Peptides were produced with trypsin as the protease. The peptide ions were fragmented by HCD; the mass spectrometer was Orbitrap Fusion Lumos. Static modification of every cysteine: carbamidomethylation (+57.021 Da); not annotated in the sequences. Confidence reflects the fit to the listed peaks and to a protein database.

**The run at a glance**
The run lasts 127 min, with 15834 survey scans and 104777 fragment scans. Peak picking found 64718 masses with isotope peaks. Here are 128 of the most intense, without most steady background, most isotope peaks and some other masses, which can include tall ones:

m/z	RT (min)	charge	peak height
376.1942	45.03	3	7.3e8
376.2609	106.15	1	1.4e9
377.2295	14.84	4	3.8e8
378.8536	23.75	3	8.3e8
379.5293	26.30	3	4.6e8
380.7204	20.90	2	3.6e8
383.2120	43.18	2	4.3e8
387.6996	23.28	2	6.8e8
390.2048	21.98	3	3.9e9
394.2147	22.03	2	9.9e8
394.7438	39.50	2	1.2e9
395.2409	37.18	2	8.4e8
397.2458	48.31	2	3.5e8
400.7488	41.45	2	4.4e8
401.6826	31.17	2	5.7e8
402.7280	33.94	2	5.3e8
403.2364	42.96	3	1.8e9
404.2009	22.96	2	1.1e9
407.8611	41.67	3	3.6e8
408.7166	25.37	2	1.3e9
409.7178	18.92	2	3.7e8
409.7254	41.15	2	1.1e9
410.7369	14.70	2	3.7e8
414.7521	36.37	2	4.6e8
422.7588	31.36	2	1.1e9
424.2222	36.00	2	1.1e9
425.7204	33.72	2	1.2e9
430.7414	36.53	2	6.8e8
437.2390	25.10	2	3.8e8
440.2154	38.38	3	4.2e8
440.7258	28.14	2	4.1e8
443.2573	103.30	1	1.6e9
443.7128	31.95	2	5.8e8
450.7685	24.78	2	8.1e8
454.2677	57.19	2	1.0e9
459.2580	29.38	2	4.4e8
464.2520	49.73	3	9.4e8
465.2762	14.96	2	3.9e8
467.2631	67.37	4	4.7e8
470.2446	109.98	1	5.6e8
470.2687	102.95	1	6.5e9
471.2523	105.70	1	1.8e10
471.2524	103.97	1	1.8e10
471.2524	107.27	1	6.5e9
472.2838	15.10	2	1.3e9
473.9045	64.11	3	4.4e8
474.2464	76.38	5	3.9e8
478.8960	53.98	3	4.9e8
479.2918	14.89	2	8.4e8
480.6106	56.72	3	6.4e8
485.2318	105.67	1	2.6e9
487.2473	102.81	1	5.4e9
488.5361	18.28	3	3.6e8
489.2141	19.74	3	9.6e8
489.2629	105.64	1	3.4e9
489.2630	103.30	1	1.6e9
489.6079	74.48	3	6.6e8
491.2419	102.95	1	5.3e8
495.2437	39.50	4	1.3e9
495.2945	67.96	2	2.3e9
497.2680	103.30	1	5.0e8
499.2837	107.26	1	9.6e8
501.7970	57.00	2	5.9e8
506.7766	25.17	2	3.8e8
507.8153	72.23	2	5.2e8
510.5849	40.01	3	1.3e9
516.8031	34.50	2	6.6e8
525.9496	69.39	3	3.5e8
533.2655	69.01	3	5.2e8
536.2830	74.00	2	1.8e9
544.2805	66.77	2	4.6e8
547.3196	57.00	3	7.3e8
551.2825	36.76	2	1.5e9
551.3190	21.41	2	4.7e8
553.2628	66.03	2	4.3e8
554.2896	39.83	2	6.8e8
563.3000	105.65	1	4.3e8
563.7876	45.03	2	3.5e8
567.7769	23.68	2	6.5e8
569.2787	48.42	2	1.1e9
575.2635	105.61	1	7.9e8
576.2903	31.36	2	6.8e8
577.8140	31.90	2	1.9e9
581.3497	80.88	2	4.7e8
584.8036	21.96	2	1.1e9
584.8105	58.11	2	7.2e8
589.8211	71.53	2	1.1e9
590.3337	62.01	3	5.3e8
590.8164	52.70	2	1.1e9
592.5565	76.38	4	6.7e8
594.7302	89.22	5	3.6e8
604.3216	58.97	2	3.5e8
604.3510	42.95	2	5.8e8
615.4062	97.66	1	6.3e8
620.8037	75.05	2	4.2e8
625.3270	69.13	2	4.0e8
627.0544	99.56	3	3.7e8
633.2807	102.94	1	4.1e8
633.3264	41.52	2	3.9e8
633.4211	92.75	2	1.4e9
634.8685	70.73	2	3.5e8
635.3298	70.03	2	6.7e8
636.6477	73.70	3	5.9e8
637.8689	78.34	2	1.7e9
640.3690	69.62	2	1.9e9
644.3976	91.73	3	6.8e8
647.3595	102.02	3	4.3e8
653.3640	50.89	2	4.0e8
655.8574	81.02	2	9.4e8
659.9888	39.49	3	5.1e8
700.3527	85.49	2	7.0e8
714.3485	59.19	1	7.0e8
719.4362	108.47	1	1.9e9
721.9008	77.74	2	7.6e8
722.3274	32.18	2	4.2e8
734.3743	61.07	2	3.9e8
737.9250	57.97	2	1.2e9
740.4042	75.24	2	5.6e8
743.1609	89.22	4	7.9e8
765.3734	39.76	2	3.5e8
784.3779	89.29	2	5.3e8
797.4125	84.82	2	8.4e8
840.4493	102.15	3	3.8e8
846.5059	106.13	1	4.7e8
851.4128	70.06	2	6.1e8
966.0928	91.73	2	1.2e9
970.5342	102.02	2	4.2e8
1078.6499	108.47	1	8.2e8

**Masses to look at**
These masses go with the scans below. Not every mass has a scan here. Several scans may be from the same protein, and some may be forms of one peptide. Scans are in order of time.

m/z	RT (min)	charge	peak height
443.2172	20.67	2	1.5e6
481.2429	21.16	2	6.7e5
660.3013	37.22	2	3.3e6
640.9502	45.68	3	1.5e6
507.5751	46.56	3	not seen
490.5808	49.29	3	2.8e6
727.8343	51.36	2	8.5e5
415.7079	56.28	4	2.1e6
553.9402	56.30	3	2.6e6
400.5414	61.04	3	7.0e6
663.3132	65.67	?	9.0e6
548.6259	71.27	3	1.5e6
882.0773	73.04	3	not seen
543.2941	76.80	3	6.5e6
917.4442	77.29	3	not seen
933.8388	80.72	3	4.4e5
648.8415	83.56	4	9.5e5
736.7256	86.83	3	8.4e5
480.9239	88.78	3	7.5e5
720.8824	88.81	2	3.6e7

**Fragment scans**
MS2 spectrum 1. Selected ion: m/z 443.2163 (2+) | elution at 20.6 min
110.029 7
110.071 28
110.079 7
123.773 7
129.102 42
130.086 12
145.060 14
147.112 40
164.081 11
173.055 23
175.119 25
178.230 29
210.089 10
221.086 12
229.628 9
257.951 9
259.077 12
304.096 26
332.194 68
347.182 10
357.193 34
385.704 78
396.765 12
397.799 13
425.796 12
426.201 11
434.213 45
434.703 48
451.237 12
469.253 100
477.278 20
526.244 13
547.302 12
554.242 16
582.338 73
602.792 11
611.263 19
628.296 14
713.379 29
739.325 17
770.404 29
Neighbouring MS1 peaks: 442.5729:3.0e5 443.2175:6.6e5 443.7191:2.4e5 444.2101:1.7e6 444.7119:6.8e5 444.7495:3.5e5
Peptide call: N[Deamidated]GMLHGQK
Match confidence: almost certain, 99%
Annotation: 147.112 = y1 | 332.194 = y3 | 469.253 = y4 | 582.338 = y5 | 713.379 = y6 | 357.193 = y6++ | 770.404 = y7 | 385.704 = y7++ | 173.055 = b2 | 304.096 = b3 | 554.242 = b5 | 611.263 = b6 | 739.325 = b7 | 129.102 = y1-H2O | 130.086 = y1-NH3 | 145.060 = a2 | 526.244 = a5 | 434.213 = precursor-H2O++ | 434.703 = precursor-NH3++ | 110.071 = Imm-H

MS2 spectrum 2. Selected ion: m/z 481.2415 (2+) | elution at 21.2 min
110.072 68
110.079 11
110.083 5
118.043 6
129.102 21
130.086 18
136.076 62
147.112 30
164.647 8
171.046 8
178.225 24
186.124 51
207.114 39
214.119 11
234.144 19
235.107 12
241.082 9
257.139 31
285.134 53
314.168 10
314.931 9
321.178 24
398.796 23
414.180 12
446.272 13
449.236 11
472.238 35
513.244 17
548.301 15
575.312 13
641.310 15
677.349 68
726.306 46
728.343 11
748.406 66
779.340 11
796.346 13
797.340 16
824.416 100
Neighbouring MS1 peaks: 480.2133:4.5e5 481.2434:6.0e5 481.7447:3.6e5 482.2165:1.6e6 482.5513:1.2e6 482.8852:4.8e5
Peptide call: HFEVQSSK
Match confidence: almost certain, 99%
Annotation: 147.112 = y1 | 234.144 = y2 | 321.178 = y3 | 449.236 = y4 | 548.301 = y5 | 677.349 = y6 | 824.416 = y7 | 285.134 = b2 | 414.180 = b3 | 513.244 = b4 | 641.310 = b5 | 728.343 = b6 | 129.102 = y1-H2O | 130.086 = y1-NH3 | 257.139 = a2 | 472.238 = precursor-H2O++ | 110.072 = Imm-H

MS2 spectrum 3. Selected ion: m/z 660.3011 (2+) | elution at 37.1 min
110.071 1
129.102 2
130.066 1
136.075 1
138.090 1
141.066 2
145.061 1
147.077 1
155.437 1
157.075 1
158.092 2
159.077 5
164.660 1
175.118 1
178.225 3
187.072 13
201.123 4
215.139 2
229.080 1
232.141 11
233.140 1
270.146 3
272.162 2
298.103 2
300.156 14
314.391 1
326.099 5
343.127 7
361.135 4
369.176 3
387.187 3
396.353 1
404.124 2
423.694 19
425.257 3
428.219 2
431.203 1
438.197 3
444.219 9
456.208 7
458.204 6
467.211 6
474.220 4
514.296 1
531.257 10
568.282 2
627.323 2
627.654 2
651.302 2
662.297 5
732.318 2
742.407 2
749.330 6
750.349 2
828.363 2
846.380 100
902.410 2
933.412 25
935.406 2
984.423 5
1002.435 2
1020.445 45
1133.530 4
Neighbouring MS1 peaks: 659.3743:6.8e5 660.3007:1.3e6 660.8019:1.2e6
Peptide call: GEISSPSMSPDGR
Match confidence: almost certain, 99%
Annotation: 175.118 = y1 | 232.141 = y2 | 444.219 = y4 | 531.257 = y5 | 662.297 = y6 | 749.330 = y7 | 846.380 = y8 | 423.694 = y8++ | 933.412 = y9 | 467.211 = y9++ | 1020.445 = y10 | 1133.530 = y11 | 187.072 = b2 | 300.156 = b3 | 387.187 = b4 | 474.220 = b5 | 158.092 = y1-NH3 | 828.363 = y8-H2O | 458.204 = y9-H2O++ | 1002.435 = y10-H2O | 369.176 = b4-H2O | 456.208 = b5-H2O | 159.077 = a2 | 272.162 = a3 | 651.302 = precursor-H2O++ | 201.123 = int. IS

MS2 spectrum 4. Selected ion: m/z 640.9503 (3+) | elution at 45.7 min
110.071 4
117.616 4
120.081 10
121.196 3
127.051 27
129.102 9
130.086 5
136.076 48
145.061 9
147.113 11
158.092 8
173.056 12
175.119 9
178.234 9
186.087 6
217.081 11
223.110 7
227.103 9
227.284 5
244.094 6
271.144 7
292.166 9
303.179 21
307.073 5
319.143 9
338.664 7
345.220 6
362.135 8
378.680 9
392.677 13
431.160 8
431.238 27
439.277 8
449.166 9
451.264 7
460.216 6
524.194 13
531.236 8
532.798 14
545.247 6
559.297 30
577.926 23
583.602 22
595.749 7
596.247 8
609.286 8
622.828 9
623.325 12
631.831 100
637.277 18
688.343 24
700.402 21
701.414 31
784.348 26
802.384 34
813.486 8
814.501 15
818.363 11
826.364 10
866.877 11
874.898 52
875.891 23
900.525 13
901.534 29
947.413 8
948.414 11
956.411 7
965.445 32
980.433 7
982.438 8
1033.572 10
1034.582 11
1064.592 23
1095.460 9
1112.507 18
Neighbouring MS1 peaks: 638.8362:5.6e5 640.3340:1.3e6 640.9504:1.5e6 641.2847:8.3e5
Peptide call: GDPECHLFYNEQQGAR
Match confidence: almost certain, 99%
Annotation: 175.119 = y1 | 303.179 = y3 | 431.238 = y4 | 559.297 = y5 | 688.343 = y6 | 802.384 = y7 | 965.445 = y8 | 1112.507 = y9 | 826.364 = y13++ | 874.898 = y14++ | 583.602 = y14+++ | 173.056 = b2 | 956.411 = b8 | 158.092 = y1-NH3 | 948.414 = y8-NH3 | 145.061 = a2 | 524.194 = int. PECH | 637.277 = int. PECHL | 784.348 = int. PECHLF | 110.071 = Imm-H | 120.081 = Imm-F | 136.076 = Imm-Y

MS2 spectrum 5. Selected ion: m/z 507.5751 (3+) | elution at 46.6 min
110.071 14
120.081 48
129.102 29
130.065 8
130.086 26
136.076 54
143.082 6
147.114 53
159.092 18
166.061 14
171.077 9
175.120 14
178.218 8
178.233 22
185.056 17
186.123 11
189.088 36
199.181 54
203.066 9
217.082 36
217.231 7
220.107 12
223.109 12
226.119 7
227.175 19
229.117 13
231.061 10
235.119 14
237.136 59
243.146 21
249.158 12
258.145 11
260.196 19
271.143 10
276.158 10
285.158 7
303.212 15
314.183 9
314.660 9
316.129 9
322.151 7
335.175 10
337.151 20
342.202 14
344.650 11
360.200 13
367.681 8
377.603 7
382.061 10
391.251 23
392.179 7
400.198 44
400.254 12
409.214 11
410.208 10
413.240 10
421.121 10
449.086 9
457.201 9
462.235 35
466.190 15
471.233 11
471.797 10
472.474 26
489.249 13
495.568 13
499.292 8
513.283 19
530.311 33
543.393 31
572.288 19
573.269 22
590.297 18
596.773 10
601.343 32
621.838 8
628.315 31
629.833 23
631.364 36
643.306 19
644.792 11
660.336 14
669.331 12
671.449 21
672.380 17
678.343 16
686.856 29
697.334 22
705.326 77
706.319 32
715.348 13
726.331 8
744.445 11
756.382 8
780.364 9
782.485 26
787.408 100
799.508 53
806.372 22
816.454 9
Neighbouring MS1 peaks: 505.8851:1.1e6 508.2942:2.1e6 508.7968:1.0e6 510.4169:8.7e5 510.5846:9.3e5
Peptide call: VHYLDSTDQWEK
Match confidence: almost certain, 99%
Annotation: 147.114 = y1 | 276.158 = y2 | 462.235 = y3 | 590.297 = y4 | 705.326 = y5 | 806.372 = y6 | 237.136 = b2 | 400.198 = b3 | 513.283 = b4 | 628.315 = b5 | 314.660 = b5++ | 715.348 = b6 | 129.102 = y1-H2O | 130.086 = y1-NH3 | 258.145 = y2-H2O | 223.109 = y3-NH3++ | 572.288 = y4-H2O | 573.269 = y4-NH3 | 344.650 = y5-NH3++ | 697.334 = b6-H2O | 110.071 = Imm-H | 136.076 = Imm-Y | 159.092 = Imm-W

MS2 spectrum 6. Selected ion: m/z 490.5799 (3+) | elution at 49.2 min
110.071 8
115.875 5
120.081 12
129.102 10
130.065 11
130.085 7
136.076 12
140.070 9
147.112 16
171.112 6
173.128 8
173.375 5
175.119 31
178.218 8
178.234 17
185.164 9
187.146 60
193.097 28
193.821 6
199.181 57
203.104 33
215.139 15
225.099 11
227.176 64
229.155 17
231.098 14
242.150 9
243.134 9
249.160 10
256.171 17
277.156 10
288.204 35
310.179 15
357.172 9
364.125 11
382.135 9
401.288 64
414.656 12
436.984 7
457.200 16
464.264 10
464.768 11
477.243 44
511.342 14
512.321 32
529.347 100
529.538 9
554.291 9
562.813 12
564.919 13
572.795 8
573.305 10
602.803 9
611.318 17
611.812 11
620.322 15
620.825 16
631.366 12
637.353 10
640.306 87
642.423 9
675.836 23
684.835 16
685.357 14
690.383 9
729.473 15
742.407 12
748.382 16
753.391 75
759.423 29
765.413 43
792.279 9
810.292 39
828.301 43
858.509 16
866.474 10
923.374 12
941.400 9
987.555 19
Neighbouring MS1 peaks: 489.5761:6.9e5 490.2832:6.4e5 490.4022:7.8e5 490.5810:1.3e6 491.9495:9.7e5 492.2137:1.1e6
Peptide call: TEN[Deamidated]HEESIQILR
Match confidence: almost certain, 99%
Annotation: 175.119 = y1 | 288.204 = y2 | 401.288 = y3 | 529.347 = y4 | 642.423 = y5 | 729.473 = y6 | 858.509 = y7 | 987.555 = y8 | 562.813 = y9++ | 620.322 = y10++ | 684.835 = y11++ | 231.098 = b2 | 828.301 = b7 | 414.656 = b7++ | 941.400 = b8 | 512.321 = y4-NH3 | 554.291 = y9-NH3++ | 611.318 = y10-H2O++ | 611.812 = y10-NH3++ | 675.836 = y11-H2O++ | 810.292 = b7-H2O | 923.374 = b8-H2O | 203.104 = a2 | 364.125 = int. EN[Deamidated]H-H2O | 382.135 = int. EN[Deamidated]H | 110.071 = Imm-H | 620.825 = y10++ M+1

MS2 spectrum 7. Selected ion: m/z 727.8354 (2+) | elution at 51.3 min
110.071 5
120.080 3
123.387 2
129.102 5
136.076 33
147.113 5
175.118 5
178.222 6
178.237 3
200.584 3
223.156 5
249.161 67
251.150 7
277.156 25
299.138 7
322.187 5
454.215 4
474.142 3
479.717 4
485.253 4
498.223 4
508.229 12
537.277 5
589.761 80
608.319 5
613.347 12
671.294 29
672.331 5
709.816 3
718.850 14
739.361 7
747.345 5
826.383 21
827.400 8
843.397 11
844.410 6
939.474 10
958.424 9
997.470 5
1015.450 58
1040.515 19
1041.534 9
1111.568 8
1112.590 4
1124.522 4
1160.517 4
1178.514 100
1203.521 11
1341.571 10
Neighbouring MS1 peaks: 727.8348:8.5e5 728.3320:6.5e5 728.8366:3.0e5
Peptide call: LYYGDDDKYFR
Match confidence: almost certain, 99%
Annotation: 175.118 = y1 | 322.187 = y2 | 485.253 = y3 | 613.347 = y4 | 843.397 = y6 | 958.424 = y7 | 479.717 = y7++ | 1015.450 = y8 | 508.229 = y8++ | 1178.514 = y9 | 589.761 = y9++ | 1341.571 = y10 | 671.294 = y10++ | 277.156 = b2 | 826.383 = y6-NH3 | 1160.517 = y9-H2O | 249.161 = a2 | 120.080 = Imm-F | 136.076 = Imm-Y

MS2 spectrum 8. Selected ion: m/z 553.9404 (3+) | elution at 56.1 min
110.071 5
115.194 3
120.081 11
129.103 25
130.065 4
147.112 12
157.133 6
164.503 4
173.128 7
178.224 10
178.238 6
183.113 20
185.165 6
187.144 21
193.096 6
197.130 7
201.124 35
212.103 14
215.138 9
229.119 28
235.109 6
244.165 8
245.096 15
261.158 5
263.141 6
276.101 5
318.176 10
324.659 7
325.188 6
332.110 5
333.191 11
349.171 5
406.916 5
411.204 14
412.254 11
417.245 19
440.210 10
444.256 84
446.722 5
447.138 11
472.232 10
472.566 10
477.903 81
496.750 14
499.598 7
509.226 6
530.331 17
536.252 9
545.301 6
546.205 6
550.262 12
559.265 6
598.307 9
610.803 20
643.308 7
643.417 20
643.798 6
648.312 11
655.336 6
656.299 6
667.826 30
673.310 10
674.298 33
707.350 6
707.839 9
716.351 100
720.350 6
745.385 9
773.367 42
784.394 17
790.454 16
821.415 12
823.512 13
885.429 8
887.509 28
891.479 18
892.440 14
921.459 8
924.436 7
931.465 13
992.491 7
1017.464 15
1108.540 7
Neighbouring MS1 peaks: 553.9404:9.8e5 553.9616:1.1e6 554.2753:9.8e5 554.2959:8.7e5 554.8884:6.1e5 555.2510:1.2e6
Peptide call: LDPNLDAHWHQWK
Match confidence: almost certain, 99%
Annotation: 147.112 = y1 | 333.191 = y2 | 598.307 = y4 | 784.394 = y5 | 921.459 = y6 | 992.491 = y7 | 496.750 = y7++ | 610.803 = y9++ | 667.826 = y10++ | 716.351 = y11++ | 477.903 = y11+++ | 229.119 = b2 | 440.210 = b4 | 129.103 = y1-H2O | 707.350 = y11-H2O++ | 707.839 = y11-NH3++ | 201.124 = a2 | 325.188 = int. PNL | 648.312 = int. PNLDAH | 110.071 = Imm-H
Looks chimeric with: VKDTDDVPM[Oxidation]ILVGNK, charge 3, m/z 553.96; its peaks: 261.158 = y2 | 318.176 = y3 | 417.245 = y4 | 530.331 = y5 | 643.417 = y6 | 674.298 = b6 | 773.367 = b7 | 790.454 = y7 | 887.509 = y8 | 1017.464 = b9

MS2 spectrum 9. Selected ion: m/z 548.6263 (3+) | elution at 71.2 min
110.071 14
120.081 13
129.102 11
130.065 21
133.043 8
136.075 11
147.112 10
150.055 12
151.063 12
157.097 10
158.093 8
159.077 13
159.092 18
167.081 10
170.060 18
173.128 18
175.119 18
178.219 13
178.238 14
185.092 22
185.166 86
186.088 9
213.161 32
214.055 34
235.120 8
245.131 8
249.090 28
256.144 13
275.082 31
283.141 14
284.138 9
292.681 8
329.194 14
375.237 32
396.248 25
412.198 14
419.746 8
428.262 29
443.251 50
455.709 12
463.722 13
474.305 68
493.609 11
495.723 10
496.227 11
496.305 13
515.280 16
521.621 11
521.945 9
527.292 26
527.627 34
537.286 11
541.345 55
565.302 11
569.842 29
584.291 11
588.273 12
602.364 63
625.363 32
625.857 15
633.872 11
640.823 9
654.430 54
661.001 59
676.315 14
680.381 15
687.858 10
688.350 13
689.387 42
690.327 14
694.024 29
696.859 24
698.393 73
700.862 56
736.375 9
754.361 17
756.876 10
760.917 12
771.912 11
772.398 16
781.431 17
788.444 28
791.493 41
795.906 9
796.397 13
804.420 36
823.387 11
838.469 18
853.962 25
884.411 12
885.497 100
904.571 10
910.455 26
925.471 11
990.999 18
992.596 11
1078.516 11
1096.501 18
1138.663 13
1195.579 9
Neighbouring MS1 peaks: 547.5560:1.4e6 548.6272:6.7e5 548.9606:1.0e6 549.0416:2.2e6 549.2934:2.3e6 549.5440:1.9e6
Peptide call: TM[Oxidation]EQFSIHIIVGPR
Match confidence: almost certain, 99%
Annotation: 175.119 = y1 | 329.194 = y3 | 428.262 = y4 | 541.345 = y5 | 654.430 = y6 | 791.493 = y7 | 396.248 = y7++ | 904.571 = y8 | 496.305 = y9++ | 1138.663 = y10 | 569.842 = y10++ | 633.872 = y11++ | 698.393 = y12++ | 771.912 = y13++ | 249.090 = b2 | 495.723 = b8++ | 158.093 = y1-NH3 | 625.363 = y11-NH3++ | 689.387 = y12-H2O++ | 185.092 = b2-CH4SO | 527.292 = precursor-CH4SO+++ | 110.071 = Imm-H | 120.081 = Imm-F | 496.227 = b8++ M+1 | 527.627 = precursor-CH4SO+++ M+1
Looks chimeric with: IVGGCVSKPHSWPWQVSLR, charge 4, m/z 549.04; its peaks: 213.161 = b2 | 375.237 = y3 | 474.305 = y4 | 602.364 = y5 | 788.444 = y6 | 885.497 = y7

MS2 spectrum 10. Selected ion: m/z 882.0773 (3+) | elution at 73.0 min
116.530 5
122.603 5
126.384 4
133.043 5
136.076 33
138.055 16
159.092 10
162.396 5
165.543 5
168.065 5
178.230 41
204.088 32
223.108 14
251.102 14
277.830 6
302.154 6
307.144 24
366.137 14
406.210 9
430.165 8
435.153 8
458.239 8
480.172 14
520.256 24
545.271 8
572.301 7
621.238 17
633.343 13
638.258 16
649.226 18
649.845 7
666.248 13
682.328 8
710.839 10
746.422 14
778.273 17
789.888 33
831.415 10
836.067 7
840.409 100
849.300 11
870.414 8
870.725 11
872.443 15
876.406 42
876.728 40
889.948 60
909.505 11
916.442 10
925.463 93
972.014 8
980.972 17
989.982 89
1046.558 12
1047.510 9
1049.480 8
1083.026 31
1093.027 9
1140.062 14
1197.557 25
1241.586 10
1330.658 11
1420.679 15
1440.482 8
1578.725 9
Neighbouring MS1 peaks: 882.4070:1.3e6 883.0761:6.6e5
Peptide call: YSDNWEAVTGTGSTEHYLINVCK
Match confidence: almost certain, 99%
Annotation: 307.144 = y2 | 406.210 = y3 | 520.256 = y4 | 633.343 = y5 | 746.422 = y6 | 1046.558 = y8 | 682.328 = y11++ | 1420.679 = y12 | 710.839 = y12++ | 789.888 = y14++ | 840.409 = y15++ | 889.948 = y16++ | 925.463 = y17++ | 989.982 = y18++ | 1083.026 = y19++ | 1140.062 = y20++ | 1197.557 = y21++ | 251.102 = b2 | 366.137 = b3 | 480.172 = b4 | 666.248 = b5 | 831.415 = y15-H2O++ | 916.442 = y17-H2O++ | 980.972 = y18-H2O++ | 649.226 = b5-NH3 | 778.273 = b6-NH3 | 849.300 = b7-NH3 | 223.108 = a2 | 638.258 = a5 | 876.406 = precursor-NH3+++ | 133.043 = Imm-C(cam) | 136.076 = Imm-Y | 159.092 = Imm-W

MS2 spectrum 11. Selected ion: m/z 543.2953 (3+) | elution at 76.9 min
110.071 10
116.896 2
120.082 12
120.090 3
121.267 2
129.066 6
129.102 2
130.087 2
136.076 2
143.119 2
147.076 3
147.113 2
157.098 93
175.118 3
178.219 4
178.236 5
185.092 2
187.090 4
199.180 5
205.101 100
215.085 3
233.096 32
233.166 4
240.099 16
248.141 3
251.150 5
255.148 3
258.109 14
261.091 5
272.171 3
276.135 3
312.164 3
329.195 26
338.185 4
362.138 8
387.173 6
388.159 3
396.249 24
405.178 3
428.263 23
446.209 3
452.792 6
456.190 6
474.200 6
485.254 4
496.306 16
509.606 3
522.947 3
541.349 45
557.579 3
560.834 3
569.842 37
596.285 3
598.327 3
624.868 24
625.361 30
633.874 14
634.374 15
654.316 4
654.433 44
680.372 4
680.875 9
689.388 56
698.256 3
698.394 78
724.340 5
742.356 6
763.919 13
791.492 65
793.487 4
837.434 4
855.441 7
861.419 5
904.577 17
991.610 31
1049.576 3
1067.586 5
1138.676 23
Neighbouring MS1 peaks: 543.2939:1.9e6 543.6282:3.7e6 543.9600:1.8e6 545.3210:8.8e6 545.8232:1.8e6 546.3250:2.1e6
Against scan 9, this peptide measures about 15.99 Da lighter. Shared peaks include scan 9's y7, y7++, y8, y9++, y10, y10++, y11++ and y12++. Moved by the same mass, divided by the ion's charge: scan 9's b2 to 233.096, y13++ to 763.919.
Peptide call: TMEQFSIHIIVGPR
Match confidence: almost certain, 99%
Annotation: 175.118 = y1 | 272.171 = y2 | 329.195 = y3 | 428.263 = y4 | 541.349 = y5 | 654.433 = y6 | 791.492 = y7 | 396.249 = y7++ | 904.577 = y8 | 452.792 = y8++ | 991.610 = y9 | 496.306 = y9++ | 1138.676 = y10 | 569.842 = y10++ | 633.874 = y11++ | 698.394 = y12++ | 763.919 = y13++ | 233.096 = b2 | 362.138 = b3 | 255.148 = y2-NH3 | 312.164 = y3-NH3 | 560.834 = y10-H2O++ | 624.868 = y11-H2O++ | 625.361 = y11-NH3++ | 689.388 = y12-H2O++ | 215.085 = b2-H2O | 205.101 = a2 | 129.102 = int. VG-CO | 157.098 = int. VG | 240.099 = int. EQ-H2O | 248.141 = int. QF-CO | 251.150 = int. IH | 258.109 = int. EQ | 261.091 = int. ME | 276.135 = int. QF | 338.185 = int. SIH | 405.178 = int. EQF | 485.254 = int. FSIH | 110.071 = Imm-H | 120.082 = Imm-F | 634.374 = y11++ M+1

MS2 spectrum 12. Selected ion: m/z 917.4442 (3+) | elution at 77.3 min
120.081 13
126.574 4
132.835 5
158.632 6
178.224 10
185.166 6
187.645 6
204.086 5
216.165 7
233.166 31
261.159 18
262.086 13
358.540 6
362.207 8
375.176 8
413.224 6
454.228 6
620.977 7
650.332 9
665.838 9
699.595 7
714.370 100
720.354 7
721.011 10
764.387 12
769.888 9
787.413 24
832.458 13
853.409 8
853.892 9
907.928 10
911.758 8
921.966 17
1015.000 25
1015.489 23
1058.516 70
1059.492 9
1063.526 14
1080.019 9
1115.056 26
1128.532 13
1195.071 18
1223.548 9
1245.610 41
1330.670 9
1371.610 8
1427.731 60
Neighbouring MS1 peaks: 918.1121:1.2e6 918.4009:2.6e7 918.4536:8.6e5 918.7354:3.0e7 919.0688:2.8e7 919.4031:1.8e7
Peptide call: FITCISGEWTQPPQCIATDELRK
Match confidence: highly likely, 90%
Annotation: 832.458 = y7 | 1330.670 = y11 | 665.838 = y11++ | 1427.731 = y12 | 714.370 = y12++ | 921.966 = y15++ | 1015.000 = y17++ | 1058.516 = y18++ | 1115.056 = y19++ | 1195.071 = y20++ | 1245.610 = y21++ | 261.159 = b2 | 362.207 = b3 | 769.888 = y13-NH3++ | 233.166 = a2 | 911.758 = precursor-NH3+++ | 262.086 = int. TC | 120.081 = Imm-F

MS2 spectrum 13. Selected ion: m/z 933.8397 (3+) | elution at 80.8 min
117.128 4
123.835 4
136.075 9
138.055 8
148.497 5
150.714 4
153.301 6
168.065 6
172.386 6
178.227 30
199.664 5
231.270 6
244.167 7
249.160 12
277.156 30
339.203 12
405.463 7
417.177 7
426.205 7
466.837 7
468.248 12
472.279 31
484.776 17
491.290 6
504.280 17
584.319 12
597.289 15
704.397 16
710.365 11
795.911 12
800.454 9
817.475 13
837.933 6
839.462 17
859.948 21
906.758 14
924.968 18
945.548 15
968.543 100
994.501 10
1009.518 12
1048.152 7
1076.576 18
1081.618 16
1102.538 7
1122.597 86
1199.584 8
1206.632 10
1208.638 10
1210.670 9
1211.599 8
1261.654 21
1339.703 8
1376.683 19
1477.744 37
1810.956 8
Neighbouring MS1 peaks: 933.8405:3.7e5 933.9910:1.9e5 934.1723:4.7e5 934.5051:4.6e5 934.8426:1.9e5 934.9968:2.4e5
Peptide call: KGGPPFPQEAIPLQEELPASQLPVEK
Match confidence: highly likely, 90%
Annotation: 472.279 = y4 | 800.454 = y7 | 968.543 = y9 | 484.776 = y9++ | 1081.618 = y10 | 1210.670 = y11 | 1339.703 = y12 | 839.462 = y15++ | 584.319 = b6 | 1009.518 = b10 | 1122.597 = b11 | 859.948 = b16++ | 339.203 = int. PLQ | 468.248 = int. PLQE | 597.289 = int. PLQEE

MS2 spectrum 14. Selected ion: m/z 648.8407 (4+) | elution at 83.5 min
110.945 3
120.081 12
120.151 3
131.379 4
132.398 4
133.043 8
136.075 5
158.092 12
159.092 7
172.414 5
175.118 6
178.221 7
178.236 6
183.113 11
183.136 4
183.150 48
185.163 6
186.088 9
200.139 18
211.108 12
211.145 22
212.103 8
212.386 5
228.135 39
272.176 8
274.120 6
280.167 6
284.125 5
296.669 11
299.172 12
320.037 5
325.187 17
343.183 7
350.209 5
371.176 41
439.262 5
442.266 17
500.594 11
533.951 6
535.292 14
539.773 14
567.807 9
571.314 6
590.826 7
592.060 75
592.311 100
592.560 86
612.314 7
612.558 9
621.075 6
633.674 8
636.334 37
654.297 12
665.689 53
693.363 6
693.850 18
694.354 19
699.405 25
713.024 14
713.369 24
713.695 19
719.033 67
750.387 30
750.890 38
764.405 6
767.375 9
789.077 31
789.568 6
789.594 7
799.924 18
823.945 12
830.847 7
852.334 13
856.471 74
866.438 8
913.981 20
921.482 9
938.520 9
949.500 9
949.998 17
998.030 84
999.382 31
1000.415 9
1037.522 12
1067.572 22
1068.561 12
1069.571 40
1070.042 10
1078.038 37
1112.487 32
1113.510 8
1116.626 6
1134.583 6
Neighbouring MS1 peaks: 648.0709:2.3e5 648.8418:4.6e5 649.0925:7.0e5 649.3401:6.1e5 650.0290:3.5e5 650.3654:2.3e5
Peptide call: INPICPADLVIDHSIQVDFNRR
Match confidence: almost certain, 99%
Annotation: 175.118 = y1 | 296.669 = y4++ | 567.807 = y9++ | 636.334 = y10++ | 693.850 = y11++ | 750.387 = y12++ | 500.594 = y12+++ | 799.924 = y13++ | 856.471 = y14++ | 571.314 = y14+++ | 913.981 = y15++ | 949.500 = y16++ | 998.030 = y17++ | 665.689 = y17+++ | 1078.038 = y18++ | 719.033 = y18+++ | 789.077 = y20+++ | 592.060 = y20++++ | 228.135 = b2 | 325.187 = b3 | 158.092 = y1-NH3 | 211.108 = b2-NH3 | 200.139 = a2 | 284.125 = int. PAD | 371.176 = int. PIC | 654.297 = int. PICPAD | 120.081 = Imm-F | 133.043 = Imm-C(cam) | 592.311 = y20++++ M+1 | 592.560 = y20++++ M+2 | 694.354 = y11++ M+1 | 750.890 = y12++ M+1 | 949.998 = y16++ M+1

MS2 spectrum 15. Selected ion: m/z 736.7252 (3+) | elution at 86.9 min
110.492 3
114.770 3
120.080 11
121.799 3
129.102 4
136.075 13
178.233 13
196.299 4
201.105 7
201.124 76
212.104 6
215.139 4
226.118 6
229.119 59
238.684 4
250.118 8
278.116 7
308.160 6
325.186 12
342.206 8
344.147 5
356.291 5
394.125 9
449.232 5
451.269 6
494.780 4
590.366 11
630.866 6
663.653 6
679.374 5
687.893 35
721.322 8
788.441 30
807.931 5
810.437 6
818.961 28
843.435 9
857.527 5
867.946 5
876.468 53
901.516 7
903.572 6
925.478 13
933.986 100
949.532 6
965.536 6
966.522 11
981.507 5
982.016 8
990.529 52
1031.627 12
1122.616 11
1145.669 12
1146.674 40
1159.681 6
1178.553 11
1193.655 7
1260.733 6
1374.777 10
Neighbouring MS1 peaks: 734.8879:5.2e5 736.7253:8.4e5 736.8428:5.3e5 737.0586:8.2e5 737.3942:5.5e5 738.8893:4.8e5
Peptide call: DLLDDYVNTQGASLLSLSRK
Match confidence: almost certain, 99%
Annotation: 590.366 = y5 | 903.572 = y8 | 1031.627 = y10 | 1159.681 = y11 | 1260.733 = y12 | 630.866 = y12++ | 1374.777 = y13 | 687.893 = y13++ | 818.961 = y15++ | 876.468 = y16++ | 933.986 = y17++ | 990.529 = y18++ | 229.119 = b2 | 342.206 = b3 | 129.102 = y1-H2O | 679.374 = y13-NH3++ | 810.437 = y15-NH3++ | 925.478 = y17-NH3++ | 982.016 = y18-NH3++ | 201.124 = a2 | 344.147 = int. LDD | 394.125 = int. DDY | 136.075 = Imm-Y

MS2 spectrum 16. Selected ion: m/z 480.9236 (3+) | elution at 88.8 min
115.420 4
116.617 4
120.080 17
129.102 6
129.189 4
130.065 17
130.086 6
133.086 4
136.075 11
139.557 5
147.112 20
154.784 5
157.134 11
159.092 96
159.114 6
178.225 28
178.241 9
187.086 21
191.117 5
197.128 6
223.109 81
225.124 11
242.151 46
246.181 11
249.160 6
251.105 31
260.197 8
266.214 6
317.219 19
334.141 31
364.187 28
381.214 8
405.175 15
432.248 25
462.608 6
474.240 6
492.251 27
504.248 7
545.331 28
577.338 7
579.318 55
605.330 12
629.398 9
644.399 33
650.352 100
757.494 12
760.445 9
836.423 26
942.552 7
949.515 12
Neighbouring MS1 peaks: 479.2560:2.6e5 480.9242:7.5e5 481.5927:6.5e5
Peptide call: SYIQLWAFDAVK
Match confidence: almost certain, 99%
Annotation: 147.112 = y1 | 246.181 = y2 | 317.219 = y3 | 159.114 = y3++ | 432.248 = y4 | 579.318 = y5 | 650.352 = y6 | 836.423 = y7 | 949.515 = y8 | 251.105 = b2 | 364.187 = b3 | 492.251 = b4 | 605.330 = b5 | 129.102 = y1-H2O | 130.086 = y1-NH3 | 474.240 = b4-H2O | 223.109 = a2 | 577.338 = a5 | 242.151 = int. IQ | 334.141 = int. AFD | 405.175 = int. AFDA | 120.080 = Imm-F | 136.075 = Imm-Y | 159.092 = Imm-W

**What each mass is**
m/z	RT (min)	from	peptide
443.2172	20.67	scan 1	N[Deamidated]GMLHGQK
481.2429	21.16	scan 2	HFEVQSSK
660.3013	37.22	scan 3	GEISSPSMSPDGR
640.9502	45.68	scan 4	GDPECHLFYNEQQGAR
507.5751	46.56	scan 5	VHYLDSTDQWEK
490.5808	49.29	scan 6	TEN[Deamidated]HEESIQILR
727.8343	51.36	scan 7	LYYGDDDKYFR
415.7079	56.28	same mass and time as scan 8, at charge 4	LDPNLDAHWHQWK
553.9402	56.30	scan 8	LDPNLDAHWHQWK
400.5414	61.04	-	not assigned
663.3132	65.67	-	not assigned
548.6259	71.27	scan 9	TM[Oxidation]EQFSIHIIVGPR
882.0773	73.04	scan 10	YSDNWEAVTGTGSTEHYLINVCK
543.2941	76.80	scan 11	TMEQFSIHIIVGPR
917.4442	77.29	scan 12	FITCISGEWTQPPQCIATDELRK
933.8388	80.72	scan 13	KGGPPFPQEAIPLQEELPASQLPVEK
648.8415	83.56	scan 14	INPICPADLVIDHSIQVDFNRR
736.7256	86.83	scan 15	DLLDDYVNTQGASLLSLSRK
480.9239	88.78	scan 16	SYIQLWAFDAVK
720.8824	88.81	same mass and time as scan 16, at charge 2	SYIQLWAFDAVK